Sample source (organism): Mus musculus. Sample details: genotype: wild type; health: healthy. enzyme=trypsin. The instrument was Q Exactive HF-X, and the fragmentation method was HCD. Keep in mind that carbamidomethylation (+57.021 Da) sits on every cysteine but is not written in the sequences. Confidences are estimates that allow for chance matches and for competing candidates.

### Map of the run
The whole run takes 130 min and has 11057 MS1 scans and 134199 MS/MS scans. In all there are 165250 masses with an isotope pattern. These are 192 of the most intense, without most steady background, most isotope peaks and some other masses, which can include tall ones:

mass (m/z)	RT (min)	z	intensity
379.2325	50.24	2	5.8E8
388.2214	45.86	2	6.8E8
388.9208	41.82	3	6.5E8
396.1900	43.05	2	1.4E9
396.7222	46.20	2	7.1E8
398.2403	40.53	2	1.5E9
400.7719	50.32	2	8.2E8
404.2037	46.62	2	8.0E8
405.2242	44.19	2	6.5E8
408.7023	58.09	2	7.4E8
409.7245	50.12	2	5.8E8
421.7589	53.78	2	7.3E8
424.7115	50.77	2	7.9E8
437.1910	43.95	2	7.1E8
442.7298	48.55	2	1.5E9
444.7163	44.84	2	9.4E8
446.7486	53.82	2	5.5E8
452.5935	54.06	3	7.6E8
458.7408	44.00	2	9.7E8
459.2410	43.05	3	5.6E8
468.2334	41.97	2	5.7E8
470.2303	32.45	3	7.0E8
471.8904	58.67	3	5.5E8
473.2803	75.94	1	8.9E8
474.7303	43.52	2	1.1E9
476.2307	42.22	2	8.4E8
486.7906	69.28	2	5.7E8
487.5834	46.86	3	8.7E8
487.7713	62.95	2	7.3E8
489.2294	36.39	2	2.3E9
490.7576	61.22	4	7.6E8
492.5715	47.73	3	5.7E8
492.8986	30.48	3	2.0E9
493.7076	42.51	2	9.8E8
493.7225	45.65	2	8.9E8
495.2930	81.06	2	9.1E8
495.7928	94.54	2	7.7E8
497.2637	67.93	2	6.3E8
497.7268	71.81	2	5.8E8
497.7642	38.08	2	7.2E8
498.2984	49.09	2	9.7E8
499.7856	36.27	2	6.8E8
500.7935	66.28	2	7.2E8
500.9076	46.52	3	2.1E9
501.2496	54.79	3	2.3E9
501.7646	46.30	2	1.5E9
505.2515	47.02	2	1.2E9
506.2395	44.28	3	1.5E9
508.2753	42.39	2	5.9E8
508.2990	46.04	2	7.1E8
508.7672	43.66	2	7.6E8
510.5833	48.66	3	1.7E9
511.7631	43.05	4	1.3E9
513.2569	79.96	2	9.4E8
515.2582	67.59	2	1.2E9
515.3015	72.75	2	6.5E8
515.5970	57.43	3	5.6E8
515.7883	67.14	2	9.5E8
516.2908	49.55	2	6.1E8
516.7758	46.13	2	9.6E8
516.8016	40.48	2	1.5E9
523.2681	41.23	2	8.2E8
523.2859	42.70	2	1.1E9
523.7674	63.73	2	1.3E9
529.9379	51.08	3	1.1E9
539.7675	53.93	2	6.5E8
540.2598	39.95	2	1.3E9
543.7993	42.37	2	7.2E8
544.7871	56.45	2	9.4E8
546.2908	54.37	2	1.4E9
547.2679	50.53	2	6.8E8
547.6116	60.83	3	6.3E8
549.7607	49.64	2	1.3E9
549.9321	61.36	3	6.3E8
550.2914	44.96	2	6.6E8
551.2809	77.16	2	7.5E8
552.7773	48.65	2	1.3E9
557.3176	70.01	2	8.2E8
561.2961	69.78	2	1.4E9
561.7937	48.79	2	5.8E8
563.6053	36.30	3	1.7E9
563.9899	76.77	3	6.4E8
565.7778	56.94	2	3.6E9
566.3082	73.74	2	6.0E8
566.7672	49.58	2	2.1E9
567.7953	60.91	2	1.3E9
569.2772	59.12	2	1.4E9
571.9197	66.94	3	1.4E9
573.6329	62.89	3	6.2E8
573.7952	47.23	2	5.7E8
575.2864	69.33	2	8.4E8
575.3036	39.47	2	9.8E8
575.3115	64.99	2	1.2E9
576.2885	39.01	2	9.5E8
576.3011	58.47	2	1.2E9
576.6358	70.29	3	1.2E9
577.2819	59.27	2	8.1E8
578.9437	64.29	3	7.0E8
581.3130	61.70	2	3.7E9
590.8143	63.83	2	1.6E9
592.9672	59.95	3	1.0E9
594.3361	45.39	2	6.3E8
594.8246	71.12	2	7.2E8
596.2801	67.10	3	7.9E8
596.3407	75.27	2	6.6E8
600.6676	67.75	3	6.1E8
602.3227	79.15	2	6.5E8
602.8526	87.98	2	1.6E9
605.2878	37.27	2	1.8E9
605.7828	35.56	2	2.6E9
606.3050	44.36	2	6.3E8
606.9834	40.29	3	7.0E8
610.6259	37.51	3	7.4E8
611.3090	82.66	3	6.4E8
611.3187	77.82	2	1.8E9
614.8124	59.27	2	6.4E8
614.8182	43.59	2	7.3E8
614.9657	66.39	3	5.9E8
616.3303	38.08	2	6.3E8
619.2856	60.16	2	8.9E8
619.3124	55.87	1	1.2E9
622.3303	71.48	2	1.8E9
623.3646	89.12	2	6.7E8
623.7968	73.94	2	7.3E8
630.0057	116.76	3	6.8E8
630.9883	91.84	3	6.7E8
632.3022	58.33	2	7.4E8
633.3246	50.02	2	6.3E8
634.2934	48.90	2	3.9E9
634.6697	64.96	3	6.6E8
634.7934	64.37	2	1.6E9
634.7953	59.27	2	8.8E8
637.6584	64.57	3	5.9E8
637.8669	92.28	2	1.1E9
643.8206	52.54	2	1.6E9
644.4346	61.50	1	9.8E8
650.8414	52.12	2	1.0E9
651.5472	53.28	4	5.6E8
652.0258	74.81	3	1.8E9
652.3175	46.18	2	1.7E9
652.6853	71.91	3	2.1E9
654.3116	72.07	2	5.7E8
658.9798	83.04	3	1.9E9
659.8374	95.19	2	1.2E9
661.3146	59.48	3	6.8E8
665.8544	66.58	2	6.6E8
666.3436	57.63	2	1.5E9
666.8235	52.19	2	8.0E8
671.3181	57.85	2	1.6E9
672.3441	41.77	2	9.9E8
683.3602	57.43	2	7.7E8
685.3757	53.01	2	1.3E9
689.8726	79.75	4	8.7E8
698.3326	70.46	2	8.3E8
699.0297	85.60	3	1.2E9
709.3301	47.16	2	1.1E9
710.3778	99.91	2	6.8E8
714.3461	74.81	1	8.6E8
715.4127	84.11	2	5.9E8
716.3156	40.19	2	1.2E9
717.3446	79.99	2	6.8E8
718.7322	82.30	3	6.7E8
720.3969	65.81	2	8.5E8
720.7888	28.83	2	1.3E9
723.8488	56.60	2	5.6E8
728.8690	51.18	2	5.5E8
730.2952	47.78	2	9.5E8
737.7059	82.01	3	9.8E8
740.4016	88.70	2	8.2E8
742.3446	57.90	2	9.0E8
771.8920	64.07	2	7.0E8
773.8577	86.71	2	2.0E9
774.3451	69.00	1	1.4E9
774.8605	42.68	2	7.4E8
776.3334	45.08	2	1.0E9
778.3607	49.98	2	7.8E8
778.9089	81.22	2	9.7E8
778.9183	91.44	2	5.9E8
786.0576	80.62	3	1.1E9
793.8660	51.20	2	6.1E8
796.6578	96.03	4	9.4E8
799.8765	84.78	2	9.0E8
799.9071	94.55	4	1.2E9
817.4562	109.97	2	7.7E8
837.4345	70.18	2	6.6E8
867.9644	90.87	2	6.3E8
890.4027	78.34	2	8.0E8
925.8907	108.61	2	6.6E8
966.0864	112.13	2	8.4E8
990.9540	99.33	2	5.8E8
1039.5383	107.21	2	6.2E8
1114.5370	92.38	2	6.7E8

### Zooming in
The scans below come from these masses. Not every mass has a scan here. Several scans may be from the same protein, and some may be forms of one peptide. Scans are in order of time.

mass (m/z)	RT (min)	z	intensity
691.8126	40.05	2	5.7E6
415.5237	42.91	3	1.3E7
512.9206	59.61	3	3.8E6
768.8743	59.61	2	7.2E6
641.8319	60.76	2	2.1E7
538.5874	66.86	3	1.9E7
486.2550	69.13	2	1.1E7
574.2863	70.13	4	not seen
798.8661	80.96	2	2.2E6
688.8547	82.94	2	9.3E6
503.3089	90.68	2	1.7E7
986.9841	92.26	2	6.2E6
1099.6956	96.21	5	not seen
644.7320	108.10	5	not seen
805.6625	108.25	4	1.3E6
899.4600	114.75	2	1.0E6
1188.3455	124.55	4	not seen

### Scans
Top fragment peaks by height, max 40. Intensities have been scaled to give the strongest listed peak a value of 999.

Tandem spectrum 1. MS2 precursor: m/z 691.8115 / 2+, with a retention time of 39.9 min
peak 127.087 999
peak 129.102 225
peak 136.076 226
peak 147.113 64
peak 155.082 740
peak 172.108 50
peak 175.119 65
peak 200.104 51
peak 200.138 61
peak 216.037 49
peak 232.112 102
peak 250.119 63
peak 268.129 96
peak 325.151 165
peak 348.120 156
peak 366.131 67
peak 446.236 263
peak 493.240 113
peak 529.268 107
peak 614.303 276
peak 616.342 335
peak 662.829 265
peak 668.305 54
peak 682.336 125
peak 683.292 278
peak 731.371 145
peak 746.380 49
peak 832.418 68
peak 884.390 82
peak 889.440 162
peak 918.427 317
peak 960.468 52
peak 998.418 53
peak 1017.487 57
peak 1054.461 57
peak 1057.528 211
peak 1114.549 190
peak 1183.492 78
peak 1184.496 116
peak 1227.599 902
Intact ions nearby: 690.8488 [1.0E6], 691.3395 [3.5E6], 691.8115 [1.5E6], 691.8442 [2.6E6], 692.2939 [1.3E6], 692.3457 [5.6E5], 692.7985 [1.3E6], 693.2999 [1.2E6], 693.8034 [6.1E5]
Sequence: AKESWEMSSAEK
Estimated probability: 90%
Peak identities: 129.102 y1-H2O, 147.113 y1, 200.138 b2, 683.292 precursor-NH3++, 1054.461 y9, 1183.492 y10

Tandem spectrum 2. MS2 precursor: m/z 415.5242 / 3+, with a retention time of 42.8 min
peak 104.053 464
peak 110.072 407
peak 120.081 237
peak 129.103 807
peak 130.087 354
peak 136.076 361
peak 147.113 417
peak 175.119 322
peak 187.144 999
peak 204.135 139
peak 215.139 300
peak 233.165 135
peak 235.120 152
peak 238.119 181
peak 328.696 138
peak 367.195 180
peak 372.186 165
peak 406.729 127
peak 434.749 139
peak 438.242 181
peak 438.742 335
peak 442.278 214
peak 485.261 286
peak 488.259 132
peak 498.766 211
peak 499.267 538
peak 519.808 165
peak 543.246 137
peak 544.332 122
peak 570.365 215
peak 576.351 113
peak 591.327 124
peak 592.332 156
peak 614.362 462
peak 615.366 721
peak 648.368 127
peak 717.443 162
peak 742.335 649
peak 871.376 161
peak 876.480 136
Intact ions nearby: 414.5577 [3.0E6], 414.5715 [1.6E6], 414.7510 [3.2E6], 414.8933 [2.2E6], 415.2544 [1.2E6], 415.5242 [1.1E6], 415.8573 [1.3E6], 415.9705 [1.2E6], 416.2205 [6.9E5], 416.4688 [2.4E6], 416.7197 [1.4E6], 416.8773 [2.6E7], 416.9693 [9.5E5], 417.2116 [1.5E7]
Sequence: MNKEPCFYR
Estimated probability: 90%
Peak identities: 104.053 M immonium, 120.081 F immonium, 136.076 Y immonium, 175.119 y1, 742.335 y5, 871.376 y6

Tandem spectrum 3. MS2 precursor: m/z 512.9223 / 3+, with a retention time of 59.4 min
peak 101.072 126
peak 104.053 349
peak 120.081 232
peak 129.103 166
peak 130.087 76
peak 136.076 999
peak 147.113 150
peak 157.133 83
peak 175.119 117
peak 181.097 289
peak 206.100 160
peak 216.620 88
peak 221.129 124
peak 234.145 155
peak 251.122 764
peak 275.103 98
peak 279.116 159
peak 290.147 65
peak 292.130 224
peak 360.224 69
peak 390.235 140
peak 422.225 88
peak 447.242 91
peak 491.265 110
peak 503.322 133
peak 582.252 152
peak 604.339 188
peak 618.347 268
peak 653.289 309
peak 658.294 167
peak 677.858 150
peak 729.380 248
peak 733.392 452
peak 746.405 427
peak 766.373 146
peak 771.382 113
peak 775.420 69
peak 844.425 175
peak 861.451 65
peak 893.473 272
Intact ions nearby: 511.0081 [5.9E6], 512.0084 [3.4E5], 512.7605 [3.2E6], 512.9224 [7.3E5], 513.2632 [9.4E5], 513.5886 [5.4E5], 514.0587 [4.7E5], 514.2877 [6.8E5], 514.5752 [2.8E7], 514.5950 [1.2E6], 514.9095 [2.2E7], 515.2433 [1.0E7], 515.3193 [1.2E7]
Sequence: THYQQLLAYEDR
Estimated probability: 99%
Peak identities: 101.072 Q immonium, 136.076 Y immonium, 175.119 y1, 290.147 y2, 582.252 y4, 653.289 y5, 658.294 b5, 766.373 y6, 771.382 b6, 861.451 y7-H2O

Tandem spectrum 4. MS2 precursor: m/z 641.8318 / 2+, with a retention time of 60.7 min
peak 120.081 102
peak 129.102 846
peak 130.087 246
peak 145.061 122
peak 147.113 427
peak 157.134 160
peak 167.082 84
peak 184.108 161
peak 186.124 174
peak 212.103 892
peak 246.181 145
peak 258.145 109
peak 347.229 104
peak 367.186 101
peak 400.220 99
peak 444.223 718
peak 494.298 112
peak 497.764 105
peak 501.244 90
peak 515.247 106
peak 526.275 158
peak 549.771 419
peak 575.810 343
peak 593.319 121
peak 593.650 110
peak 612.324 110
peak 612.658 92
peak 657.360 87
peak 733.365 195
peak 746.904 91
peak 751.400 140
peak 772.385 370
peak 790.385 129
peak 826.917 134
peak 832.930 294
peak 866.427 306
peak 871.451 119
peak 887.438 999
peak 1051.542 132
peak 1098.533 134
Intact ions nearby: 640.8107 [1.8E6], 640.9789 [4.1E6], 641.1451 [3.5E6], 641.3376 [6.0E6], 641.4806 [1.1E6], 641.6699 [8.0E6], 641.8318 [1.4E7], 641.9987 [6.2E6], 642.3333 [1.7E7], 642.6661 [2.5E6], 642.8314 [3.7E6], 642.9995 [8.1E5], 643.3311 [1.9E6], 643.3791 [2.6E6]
Sequence: AIPNPGPFANER
Estimated probability: 90%
Peak identities: 120.081 F immonium, 157.134 a2, 367.186 y6++, 444.223 y8++, 501.244 y9++, 549.771 y10++, 733.365 y6, 790.385 y7, 887.438 y8, 1098.533 y10

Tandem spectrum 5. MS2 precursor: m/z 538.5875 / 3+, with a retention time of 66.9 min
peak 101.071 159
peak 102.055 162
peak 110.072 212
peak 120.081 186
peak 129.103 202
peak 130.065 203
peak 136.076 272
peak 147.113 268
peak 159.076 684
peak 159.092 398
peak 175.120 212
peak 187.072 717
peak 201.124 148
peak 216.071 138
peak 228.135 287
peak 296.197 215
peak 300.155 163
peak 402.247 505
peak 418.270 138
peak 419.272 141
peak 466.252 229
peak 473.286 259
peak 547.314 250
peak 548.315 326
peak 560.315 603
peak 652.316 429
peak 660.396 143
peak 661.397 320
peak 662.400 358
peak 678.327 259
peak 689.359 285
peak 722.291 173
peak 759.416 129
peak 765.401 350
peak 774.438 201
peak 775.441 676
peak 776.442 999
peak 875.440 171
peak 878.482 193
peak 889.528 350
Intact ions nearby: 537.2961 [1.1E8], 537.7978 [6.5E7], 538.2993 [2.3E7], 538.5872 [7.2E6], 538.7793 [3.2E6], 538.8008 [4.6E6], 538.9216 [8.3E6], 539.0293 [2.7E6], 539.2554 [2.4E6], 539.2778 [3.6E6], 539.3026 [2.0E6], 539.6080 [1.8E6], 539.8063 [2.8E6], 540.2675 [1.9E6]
Sequence: QTWGHEWESAGLGR
Estimated probability: 90%
Peak identities: 101.071 a1, 102.055 E immonium, 110.072 H immonium, 159.092 W immonium, 175.120 y1, 228.135 GLG internal, 402.247 y4, 473.286 y5, 560.315 y6, 689.359 y7, 722.291 b6-NH3, 875.440 y8

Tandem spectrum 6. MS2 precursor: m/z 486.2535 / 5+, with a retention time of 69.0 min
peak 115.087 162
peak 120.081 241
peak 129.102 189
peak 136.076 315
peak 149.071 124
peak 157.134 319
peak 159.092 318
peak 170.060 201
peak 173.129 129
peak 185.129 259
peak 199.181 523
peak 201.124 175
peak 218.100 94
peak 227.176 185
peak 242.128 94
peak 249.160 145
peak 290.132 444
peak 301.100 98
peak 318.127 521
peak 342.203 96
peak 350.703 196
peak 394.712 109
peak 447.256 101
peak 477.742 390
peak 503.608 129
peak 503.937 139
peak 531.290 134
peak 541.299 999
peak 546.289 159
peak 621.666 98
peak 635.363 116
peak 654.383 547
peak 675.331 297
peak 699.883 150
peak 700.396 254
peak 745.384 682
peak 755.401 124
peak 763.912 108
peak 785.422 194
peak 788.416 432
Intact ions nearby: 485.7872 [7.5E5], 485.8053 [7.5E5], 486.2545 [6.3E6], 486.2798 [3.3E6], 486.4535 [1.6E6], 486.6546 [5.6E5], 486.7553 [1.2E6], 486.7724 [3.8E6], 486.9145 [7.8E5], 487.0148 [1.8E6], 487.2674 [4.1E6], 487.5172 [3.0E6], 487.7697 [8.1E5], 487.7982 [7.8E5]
Sequence: MEKGEHSIVYLKPSYAFGSVGK
Estimated probability: 60%
Runners-up: another sequence or form 40%
Peak identities: 120.081 F immonium, 129.102 y1-H2O, 136.076 Y immonium, 447.256 y5, 699.883 y13-H2O++

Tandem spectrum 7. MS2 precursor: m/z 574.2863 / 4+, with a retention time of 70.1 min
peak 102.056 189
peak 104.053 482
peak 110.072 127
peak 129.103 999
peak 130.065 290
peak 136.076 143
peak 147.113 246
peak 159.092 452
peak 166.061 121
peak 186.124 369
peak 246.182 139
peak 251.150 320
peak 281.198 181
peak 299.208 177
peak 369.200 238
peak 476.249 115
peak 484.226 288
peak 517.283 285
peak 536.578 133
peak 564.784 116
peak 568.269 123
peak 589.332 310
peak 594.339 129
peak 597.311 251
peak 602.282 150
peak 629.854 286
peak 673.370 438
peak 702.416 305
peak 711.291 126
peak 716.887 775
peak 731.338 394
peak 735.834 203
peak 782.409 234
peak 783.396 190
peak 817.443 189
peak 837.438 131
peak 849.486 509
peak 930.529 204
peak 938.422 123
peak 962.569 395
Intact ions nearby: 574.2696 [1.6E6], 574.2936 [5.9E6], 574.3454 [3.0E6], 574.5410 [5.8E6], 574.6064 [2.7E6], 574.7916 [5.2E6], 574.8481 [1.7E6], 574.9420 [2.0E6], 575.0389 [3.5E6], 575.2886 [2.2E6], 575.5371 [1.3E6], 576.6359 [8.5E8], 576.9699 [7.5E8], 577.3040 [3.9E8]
Sequence: AKESWEMSSAEKLEQSNIVK
Estimated probability: 90%
Peak identities: 102.056 E immonium, 104.053 M immonium, 129.103 y1-H2O, 147.113 y1, 159.092 W immonium, 246.182 y2, 594.339 y10++, 629.854 y11++, 673.370 y12++, 716.887 y13++, 731.338 b6, 782.409 y14++, 817.443 y7, 930.529 y8
Probably co-isolated: LHTDDELNWLDHGR/3 at m/z 574.27, with 251.150 b2, 369.200 y3, 484.226 y4, 597.311 y5, 711.291 b6, 783.396 y6, 938.422 b8

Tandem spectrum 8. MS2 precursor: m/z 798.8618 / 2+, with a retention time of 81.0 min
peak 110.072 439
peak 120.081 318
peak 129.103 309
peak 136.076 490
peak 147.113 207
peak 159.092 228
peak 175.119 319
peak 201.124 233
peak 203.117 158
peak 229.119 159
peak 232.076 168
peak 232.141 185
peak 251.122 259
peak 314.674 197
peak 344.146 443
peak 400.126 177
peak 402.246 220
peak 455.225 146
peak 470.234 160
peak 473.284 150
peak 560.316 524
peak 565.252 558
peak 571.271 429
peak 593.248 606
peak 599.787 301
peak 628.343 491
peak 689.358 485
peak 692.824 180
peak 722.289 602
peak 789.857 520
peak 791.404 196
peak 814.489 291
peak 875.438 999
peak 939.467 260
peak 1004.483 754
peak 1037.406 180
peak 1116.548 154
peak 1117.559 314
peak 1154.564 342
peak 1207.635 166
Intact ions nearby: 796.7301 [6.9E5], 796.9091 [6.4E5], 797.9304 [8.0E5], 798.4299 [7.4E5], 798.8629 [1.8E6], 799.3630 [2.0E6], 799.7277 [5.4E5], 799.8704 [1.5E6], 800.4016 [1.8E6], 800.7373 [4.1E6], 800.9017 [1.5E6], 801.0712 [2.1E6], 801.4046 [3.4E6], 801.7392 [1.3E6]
Against scan 5, the neutral mass is about 17.03 Da lighter. Recurring here: that scan's y1, y4, y5, y6, y7 and y8.
Sequence: [Gln->pyro-Glu]-QTWGHEWESAGLGR
Estimated probability: 99%
Peak identities: 110.072 H immonium, 159.092 W immonium, 175.119 y1, 232.141 y2, 402.246 y4, 473.284 y5, 560.316 y6, 565.252 a5, 571.271 y10++, 593.248 b5, 599.787 y11++, 689.358 y7, 692.824 y12++, 722.289 b6, 789.857 precursor-H2O++, 875.438 y8, 1004.483 y9, 1037.406 b8

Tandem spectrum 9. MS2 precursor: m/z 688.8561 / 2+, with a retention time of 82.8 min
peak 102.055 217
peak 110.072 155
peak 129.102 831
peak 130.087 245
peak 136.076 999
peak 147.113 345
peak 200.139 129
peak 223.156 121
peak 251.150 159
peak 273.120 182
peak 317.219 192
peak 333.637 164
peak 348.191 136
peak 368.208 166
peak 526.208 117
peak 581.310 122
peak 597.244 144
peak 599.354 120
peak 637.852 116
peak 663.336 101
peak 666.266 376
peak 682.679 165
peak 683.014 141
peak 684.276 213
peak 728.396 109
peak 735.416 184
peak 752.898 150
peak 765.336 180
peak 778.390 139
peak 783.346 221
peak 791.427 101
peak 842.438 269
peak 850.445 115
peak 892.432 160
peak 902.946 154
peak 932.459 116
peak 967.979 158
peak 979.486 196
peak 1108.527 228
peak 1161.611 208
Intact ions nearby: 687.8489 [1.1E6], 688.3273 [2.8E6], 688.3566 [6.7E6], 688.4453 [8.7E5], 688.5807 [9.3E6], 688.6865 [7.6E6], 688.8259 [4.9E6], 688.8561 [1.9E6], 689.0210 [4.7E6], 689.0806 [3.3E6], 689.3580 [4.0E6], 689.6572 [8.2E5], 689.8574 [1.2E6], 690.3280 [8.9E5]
Sequence: TGNLVNPNSFWK
Estimated probability: 90%
Peak identities: 129.102 y1-H2O, 130.087 y1-NH3, 147.113 y1, 273.120 b3, 581.310 b6-H2O, 663.336 y5-H2O, 778.390 y6, 892.432 y7
Probably co-isolated: KAGTQIENIEEDFRDGLK/3 at m/z 688.36, with 200.139 b2, 317.219 y3, 599.354 b6, 728.396 b7, 735.416 y6, 842.438 b8, 850.445 y7, 979.486 y8, 1108.527 y9

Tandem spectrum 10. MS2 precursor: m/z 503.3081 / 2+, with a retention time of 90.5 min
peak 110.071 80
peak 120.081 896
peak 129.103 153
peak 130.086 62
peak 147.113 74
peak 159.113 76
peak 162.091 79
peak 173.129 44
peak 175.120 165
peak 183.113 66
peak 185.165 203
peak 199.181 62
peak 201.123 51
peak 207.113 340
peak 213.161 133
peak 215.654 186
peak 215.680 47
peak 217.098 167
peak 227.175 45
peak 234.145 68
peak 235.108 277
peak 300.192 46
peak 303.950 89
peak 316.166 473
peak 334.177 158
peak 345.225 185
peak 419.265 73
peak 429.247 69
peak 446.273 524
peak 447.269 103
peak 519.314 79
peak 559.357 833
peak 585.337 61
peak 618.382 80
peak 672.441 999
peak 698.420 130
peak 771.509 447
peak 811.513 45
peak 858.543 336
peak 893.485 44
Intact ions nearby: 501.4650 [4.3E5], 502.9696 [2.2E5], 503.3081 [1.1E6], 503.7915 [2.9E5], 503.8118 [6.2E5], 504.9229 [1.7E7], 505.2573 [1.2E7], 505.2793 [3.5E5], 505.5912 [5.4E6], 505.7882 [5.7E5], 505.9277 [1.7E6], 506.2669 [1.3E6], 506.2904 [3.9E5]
Sequence: FSVLITGLR
Estimated probability: 99%
Peak identities: 120.081 F immonium, 175.120 y1, 185.165 VL-CO internal, 199.181 LI-CO internal, 207.113 a2, 213.161 VL internal, 217.098 b2-H2O, 227.175 LI internal, 235.108 b2, 300.192 SVL internal, 316.166 b3-H2O, 334.177 b3, 345.225 y3, 429.247 b4-H2O, 446.273 y4, 559.357 y5, 672.441 y6, 771.509 y7, 858.543 y8

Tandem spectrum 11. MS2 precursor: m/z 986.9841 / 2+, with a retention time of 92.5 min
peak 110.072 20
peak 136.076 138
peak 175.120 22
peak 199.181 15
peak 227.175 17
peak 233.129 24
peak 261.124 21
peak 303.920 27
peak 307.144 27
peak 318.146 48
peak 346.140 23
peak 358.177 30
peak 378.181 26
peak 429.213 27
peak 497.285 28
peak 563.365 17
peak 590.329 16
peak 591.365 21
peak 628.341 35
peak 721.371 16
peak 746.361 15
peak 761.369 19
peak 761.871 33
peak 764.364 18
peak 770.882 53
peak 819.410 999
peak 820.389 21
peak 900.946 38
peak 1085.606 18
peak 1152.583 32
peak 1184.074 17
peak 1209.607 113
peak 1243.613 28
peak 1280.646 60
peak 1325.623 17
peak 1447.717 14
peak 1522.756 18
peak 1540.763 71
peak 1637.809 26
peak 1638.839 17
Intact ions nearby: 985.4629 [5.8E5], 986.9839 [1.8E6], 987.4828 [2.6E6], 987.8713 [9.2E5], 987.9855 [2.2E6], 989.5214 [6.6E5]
Sequence: ATYPPYAGGGGFLMSGSLAR
Estimated probability: 90%
Peak identities: 136.076 Y immonium, 175.120 y1, 233.129 YP-CO internal, 261.124 YP internal, 318.146 b3-H2O, 358.177 YPP internal, 429.213 PPYA internal, 590.329 y6, 721.371 y7, 746.361 b7-H2O, 761.871 y16-H2O++, 764.364 b7, 770.882 y16++, 819.410 y17++, 900.946 y18++, 1152.583 y12, 1209.607 y13, 1280.646 y14, 1522.756 y16-H2O, 1540.763 y16, 1637.809 y17

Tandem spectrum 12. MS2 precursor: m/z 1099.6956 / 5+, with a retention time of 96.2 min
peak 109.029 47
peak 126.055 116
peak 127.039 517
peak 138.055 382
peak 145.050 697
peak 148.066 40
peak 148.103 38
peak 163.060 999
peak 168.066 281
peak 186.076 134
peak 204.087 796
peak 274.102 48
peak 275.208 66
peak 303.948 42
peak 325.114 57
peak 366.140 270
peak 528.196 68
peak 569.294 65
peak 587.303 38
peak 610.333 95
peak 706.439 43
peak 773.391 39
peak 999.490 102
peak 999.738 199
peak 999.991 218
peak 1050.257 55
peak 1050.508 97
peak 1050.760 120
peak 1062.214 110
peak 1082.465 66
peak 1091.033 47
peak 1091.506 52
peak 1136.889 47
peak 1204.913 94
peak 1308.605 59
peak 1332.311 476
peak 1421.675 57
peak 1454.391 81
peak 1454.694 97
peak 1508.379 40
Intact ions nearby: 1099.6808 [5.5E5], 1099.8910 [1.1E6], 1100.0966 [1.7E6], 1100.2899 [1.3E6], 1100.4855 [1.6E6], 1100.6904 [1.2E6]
Sequence: no peptide assigned

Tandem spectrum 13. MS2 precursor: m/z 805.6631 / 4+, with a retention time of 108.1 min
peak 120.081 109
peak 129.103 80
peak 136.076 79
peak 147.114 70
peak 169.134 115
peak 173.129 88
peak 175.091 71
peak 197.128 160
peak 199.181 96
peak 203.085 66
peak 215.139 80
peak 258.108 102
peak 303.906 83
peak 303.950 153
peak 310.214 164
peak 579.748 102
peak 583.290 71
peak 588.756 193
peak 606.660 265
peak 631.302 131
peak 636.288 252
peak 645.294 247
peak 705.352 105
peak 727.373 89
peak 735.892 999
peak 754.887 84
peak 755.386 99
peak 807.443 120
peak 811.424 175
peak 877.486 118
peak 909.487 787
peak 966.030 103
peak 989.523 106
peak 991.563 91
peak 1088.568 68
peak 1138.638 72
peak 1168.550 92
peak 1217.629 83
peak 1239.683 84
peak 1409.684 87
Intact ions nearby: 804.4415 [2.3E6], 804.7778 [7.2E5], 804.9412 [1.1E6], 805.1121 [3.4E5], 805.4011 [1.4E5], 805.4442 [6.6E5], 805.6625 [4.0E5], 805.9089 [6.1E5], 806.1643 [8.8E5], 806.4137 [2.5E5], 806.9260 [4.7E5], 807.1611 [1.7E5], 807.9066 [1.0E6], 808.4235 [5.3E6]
Sequence: AMESHKDEFTIIPVLVGALSESKEQEFGK
Estimated probability: 90%
Peak identities: 120.081 F immonium, 129.103 y1-H2O, 147.114 y1, 169.134 PV-CO internal, 175.091 a2, 197.128 PV internal, 203.085 b2, 215.139 TI internal, 258.108 EQ internal, 310.214 IPV internal, 579.748 b10-H2O++, 588.756 b10++, 606.660 y17+++, 636.288 b11-H2O++, 645.294 b11++, 705.352 y13++, 754.887 y14++, 755.386 y14++ 13C, 811.424 y15++, 909.487 y17++, 966.030 y18++, 1168.550 y10, 1409.684 y13

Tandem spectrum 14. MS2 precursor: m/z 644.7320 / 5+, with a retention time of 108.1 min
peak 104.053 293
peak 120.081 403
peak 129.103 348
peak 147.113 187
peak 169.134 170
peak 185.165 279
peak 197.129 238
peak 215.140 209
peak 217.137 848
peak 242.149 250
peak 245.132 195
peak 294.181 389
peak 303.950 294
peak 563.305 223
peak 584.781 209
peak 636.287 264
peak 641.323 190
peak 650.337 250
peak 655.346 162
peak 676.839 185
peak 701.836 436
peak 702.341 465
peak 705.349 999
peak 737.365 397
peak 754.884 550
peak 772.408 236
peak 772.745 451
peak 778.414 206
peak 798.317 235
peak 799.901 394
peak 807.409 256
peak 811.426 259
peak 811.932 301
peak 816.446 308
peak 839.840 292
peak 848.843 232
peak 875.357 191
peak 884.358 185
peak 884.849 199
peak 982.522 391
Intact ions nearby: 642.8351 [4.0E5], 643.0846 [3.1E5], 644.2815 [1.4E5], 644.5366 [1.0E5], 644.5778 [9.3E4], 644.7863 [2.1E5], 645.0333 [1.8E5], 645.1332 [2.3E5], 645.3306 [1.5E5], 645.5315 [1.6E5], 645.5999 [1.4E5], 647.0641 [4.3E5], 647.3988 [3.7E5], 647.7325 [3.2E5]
Same neutral mass as scan 13, at another charge and at about the same time. Shared peaks include scan 13's y1, y13++, y14++ and y15++.
Sequence: AMESHKDEFTIIPVLVGALSESKEQEFGK
Estimated probability: 90%
Peak identities: 104.053 M immonium, 120.081 F immonium, 129.103 y1-H2O, 147.113 y1, 242.149 GAL internal, 584.781 y10++, 636.287 b11-H2O++, 641.323 y11++, 676.839 y12++, 701.836 b12++, 702.341 b12++ 13C, 705.349 y13++, 754.884 y14++, 799.901 b14++, 811.426 y15++, 811.932 y15++ 13C

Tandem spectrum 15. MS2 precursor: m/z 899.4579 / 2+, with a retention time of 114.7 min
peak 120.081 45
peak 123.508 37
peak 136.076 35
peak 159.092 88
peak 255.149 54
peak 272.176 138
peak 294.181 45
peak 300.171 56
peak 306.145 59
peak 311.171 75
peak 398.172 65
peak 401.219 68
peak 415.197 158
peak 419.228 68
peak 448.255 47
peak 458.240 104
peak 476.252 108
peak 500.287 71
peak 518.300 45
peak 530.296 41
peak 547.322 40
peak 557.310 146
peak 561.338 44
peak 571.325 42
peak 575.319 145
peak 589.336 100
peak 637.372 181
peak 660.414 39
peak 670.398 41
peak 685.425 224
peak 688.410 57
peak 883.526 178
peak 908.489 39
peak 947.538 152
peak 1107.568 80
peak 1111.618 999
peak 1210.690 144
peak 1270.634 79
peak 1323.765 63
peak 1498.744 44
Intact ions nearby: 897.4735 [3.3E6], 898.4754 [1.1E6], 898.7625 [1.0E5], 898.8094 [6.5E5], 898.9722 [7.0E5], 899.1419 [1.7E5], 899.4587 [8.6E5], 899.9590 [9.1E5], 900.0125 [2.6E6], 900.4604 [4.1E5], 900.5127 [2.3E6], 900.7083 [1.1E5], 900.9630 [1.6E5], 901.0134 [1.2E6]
Sequence: WLDIYCPNVPFVFK
Estimated probability: 99%
Peak identities: 120.081 F immonium, 136.076 Y immonium, 159.092 W immonium, 272.176 a2, 294.181 y2, 300.171 b2, 311.171 PNV internal, 415.197 b3, 458.240 NVPF internal, 637.372 y5, 947.538 y8, 1107.568 y9, 1270.634 y10, 1498.744 y12
Probably co-isolated: GISAFLVPMPTPGLTLGK/2 at m/z 900.01, with 476.252 b5, 589.336 b6, 685.425 y7, 883.526 y9, 1111.618 y11, 1210.690 y12, 1323.765 y13

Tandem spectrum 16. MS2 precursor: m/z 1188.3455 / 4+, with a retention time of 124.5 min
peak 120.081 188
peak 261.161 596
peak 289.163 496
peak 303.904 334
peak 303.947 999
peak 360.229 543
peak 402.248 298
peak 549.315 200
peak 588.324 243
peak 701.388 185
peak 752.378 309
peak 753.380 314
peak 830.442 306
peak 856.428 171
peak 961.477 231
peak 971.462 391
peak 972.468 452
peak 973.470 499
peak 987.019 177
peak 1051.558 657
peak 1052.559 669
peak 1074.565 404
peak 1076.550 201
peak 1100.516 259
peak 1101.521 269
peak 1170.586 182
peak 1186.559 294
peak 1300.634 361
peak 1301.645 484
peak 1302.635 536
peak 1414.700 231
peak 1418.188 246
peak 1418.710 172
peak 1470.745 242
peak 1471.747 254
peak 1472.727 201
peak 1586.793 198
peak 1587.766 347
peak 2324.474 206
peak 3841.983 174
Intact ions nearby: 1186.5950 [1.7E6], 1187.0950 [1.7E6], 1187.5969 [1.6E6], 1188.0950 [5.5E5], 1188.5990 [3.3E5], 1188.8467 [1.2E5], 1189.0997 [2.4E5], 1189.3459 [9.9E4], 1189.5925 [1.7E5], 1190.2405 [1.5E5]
Sequence: not identified

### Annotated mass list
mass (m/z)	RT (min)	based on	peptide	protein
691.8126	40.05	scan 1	AKESWEMSSAEK	Fkbp4
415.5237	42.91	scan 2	MNKEPCFYR	B3gnt7
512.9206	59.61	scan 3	THYQQLLAYEDR	B3gnt7
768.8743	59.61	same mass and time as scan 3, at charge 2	THYQQLLAYEDR	B3gnt7
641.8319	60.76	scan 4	AIPNPGPFANER	Pigr
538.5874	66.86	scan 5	QTWGHEWESAGLGR	B3gnt7
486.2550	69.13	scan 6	MEKGEHSIVYLKPSYAFGSVGK (uncertain)	Fkbp4, if the peptide is right
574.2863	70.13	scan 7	AKESWEMSSAEKLEQSNIVK	Fkbp4
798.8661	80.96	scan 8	[Gln->pyro-Glu]-QTWGHEWESAGLGR	B3gnt7
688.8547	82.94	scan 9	TGNLVNPNSFWK	B3gnt7
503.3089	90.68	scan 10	FSVLITGLR	Pigr
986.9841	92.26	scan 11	ATYPPYAGGGGFLMSGSLAR	B3gnt7
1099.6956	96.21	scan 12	no label	-
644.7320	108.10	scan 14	AMESHKDEFTIIPVLVGALSESKEQEFGK	Memo1
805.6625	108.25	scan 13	AMESHKDEFTIIPVLVGALSESKEQEFGK	Memo1
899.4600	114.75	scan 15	WLDIYCPNVPFVFK	B3gnt7
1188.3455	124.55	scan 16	no label	-

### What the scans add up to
- Scans 1 and 7: 2 peptides of Peptidyl-prolyl cis-trans isomerase FKBP4 (Fkbp4, P30416). These scans cover residues 255-274 of its 458 residues. Scan 6 may belong here too.
- Scans 2, 3, 5, 8, 9, 11 and 15: 6 peptides of UDP-GlcNAc:betaGal beta-1,3-N-acetylglucosaminyltransferase 7 (B3gnt7, Q8K0J2). These scans cover residues 48-59, 151-164, 183-194, 221-234, 288-307 and 356-364 of its 397 residues.
- Scans 4 and 10: 2 peptides of Polymeric immunoglobulin receptor (Pigr, O70570). These scans cover residues 307-315 and 603-614 of its 771 residues.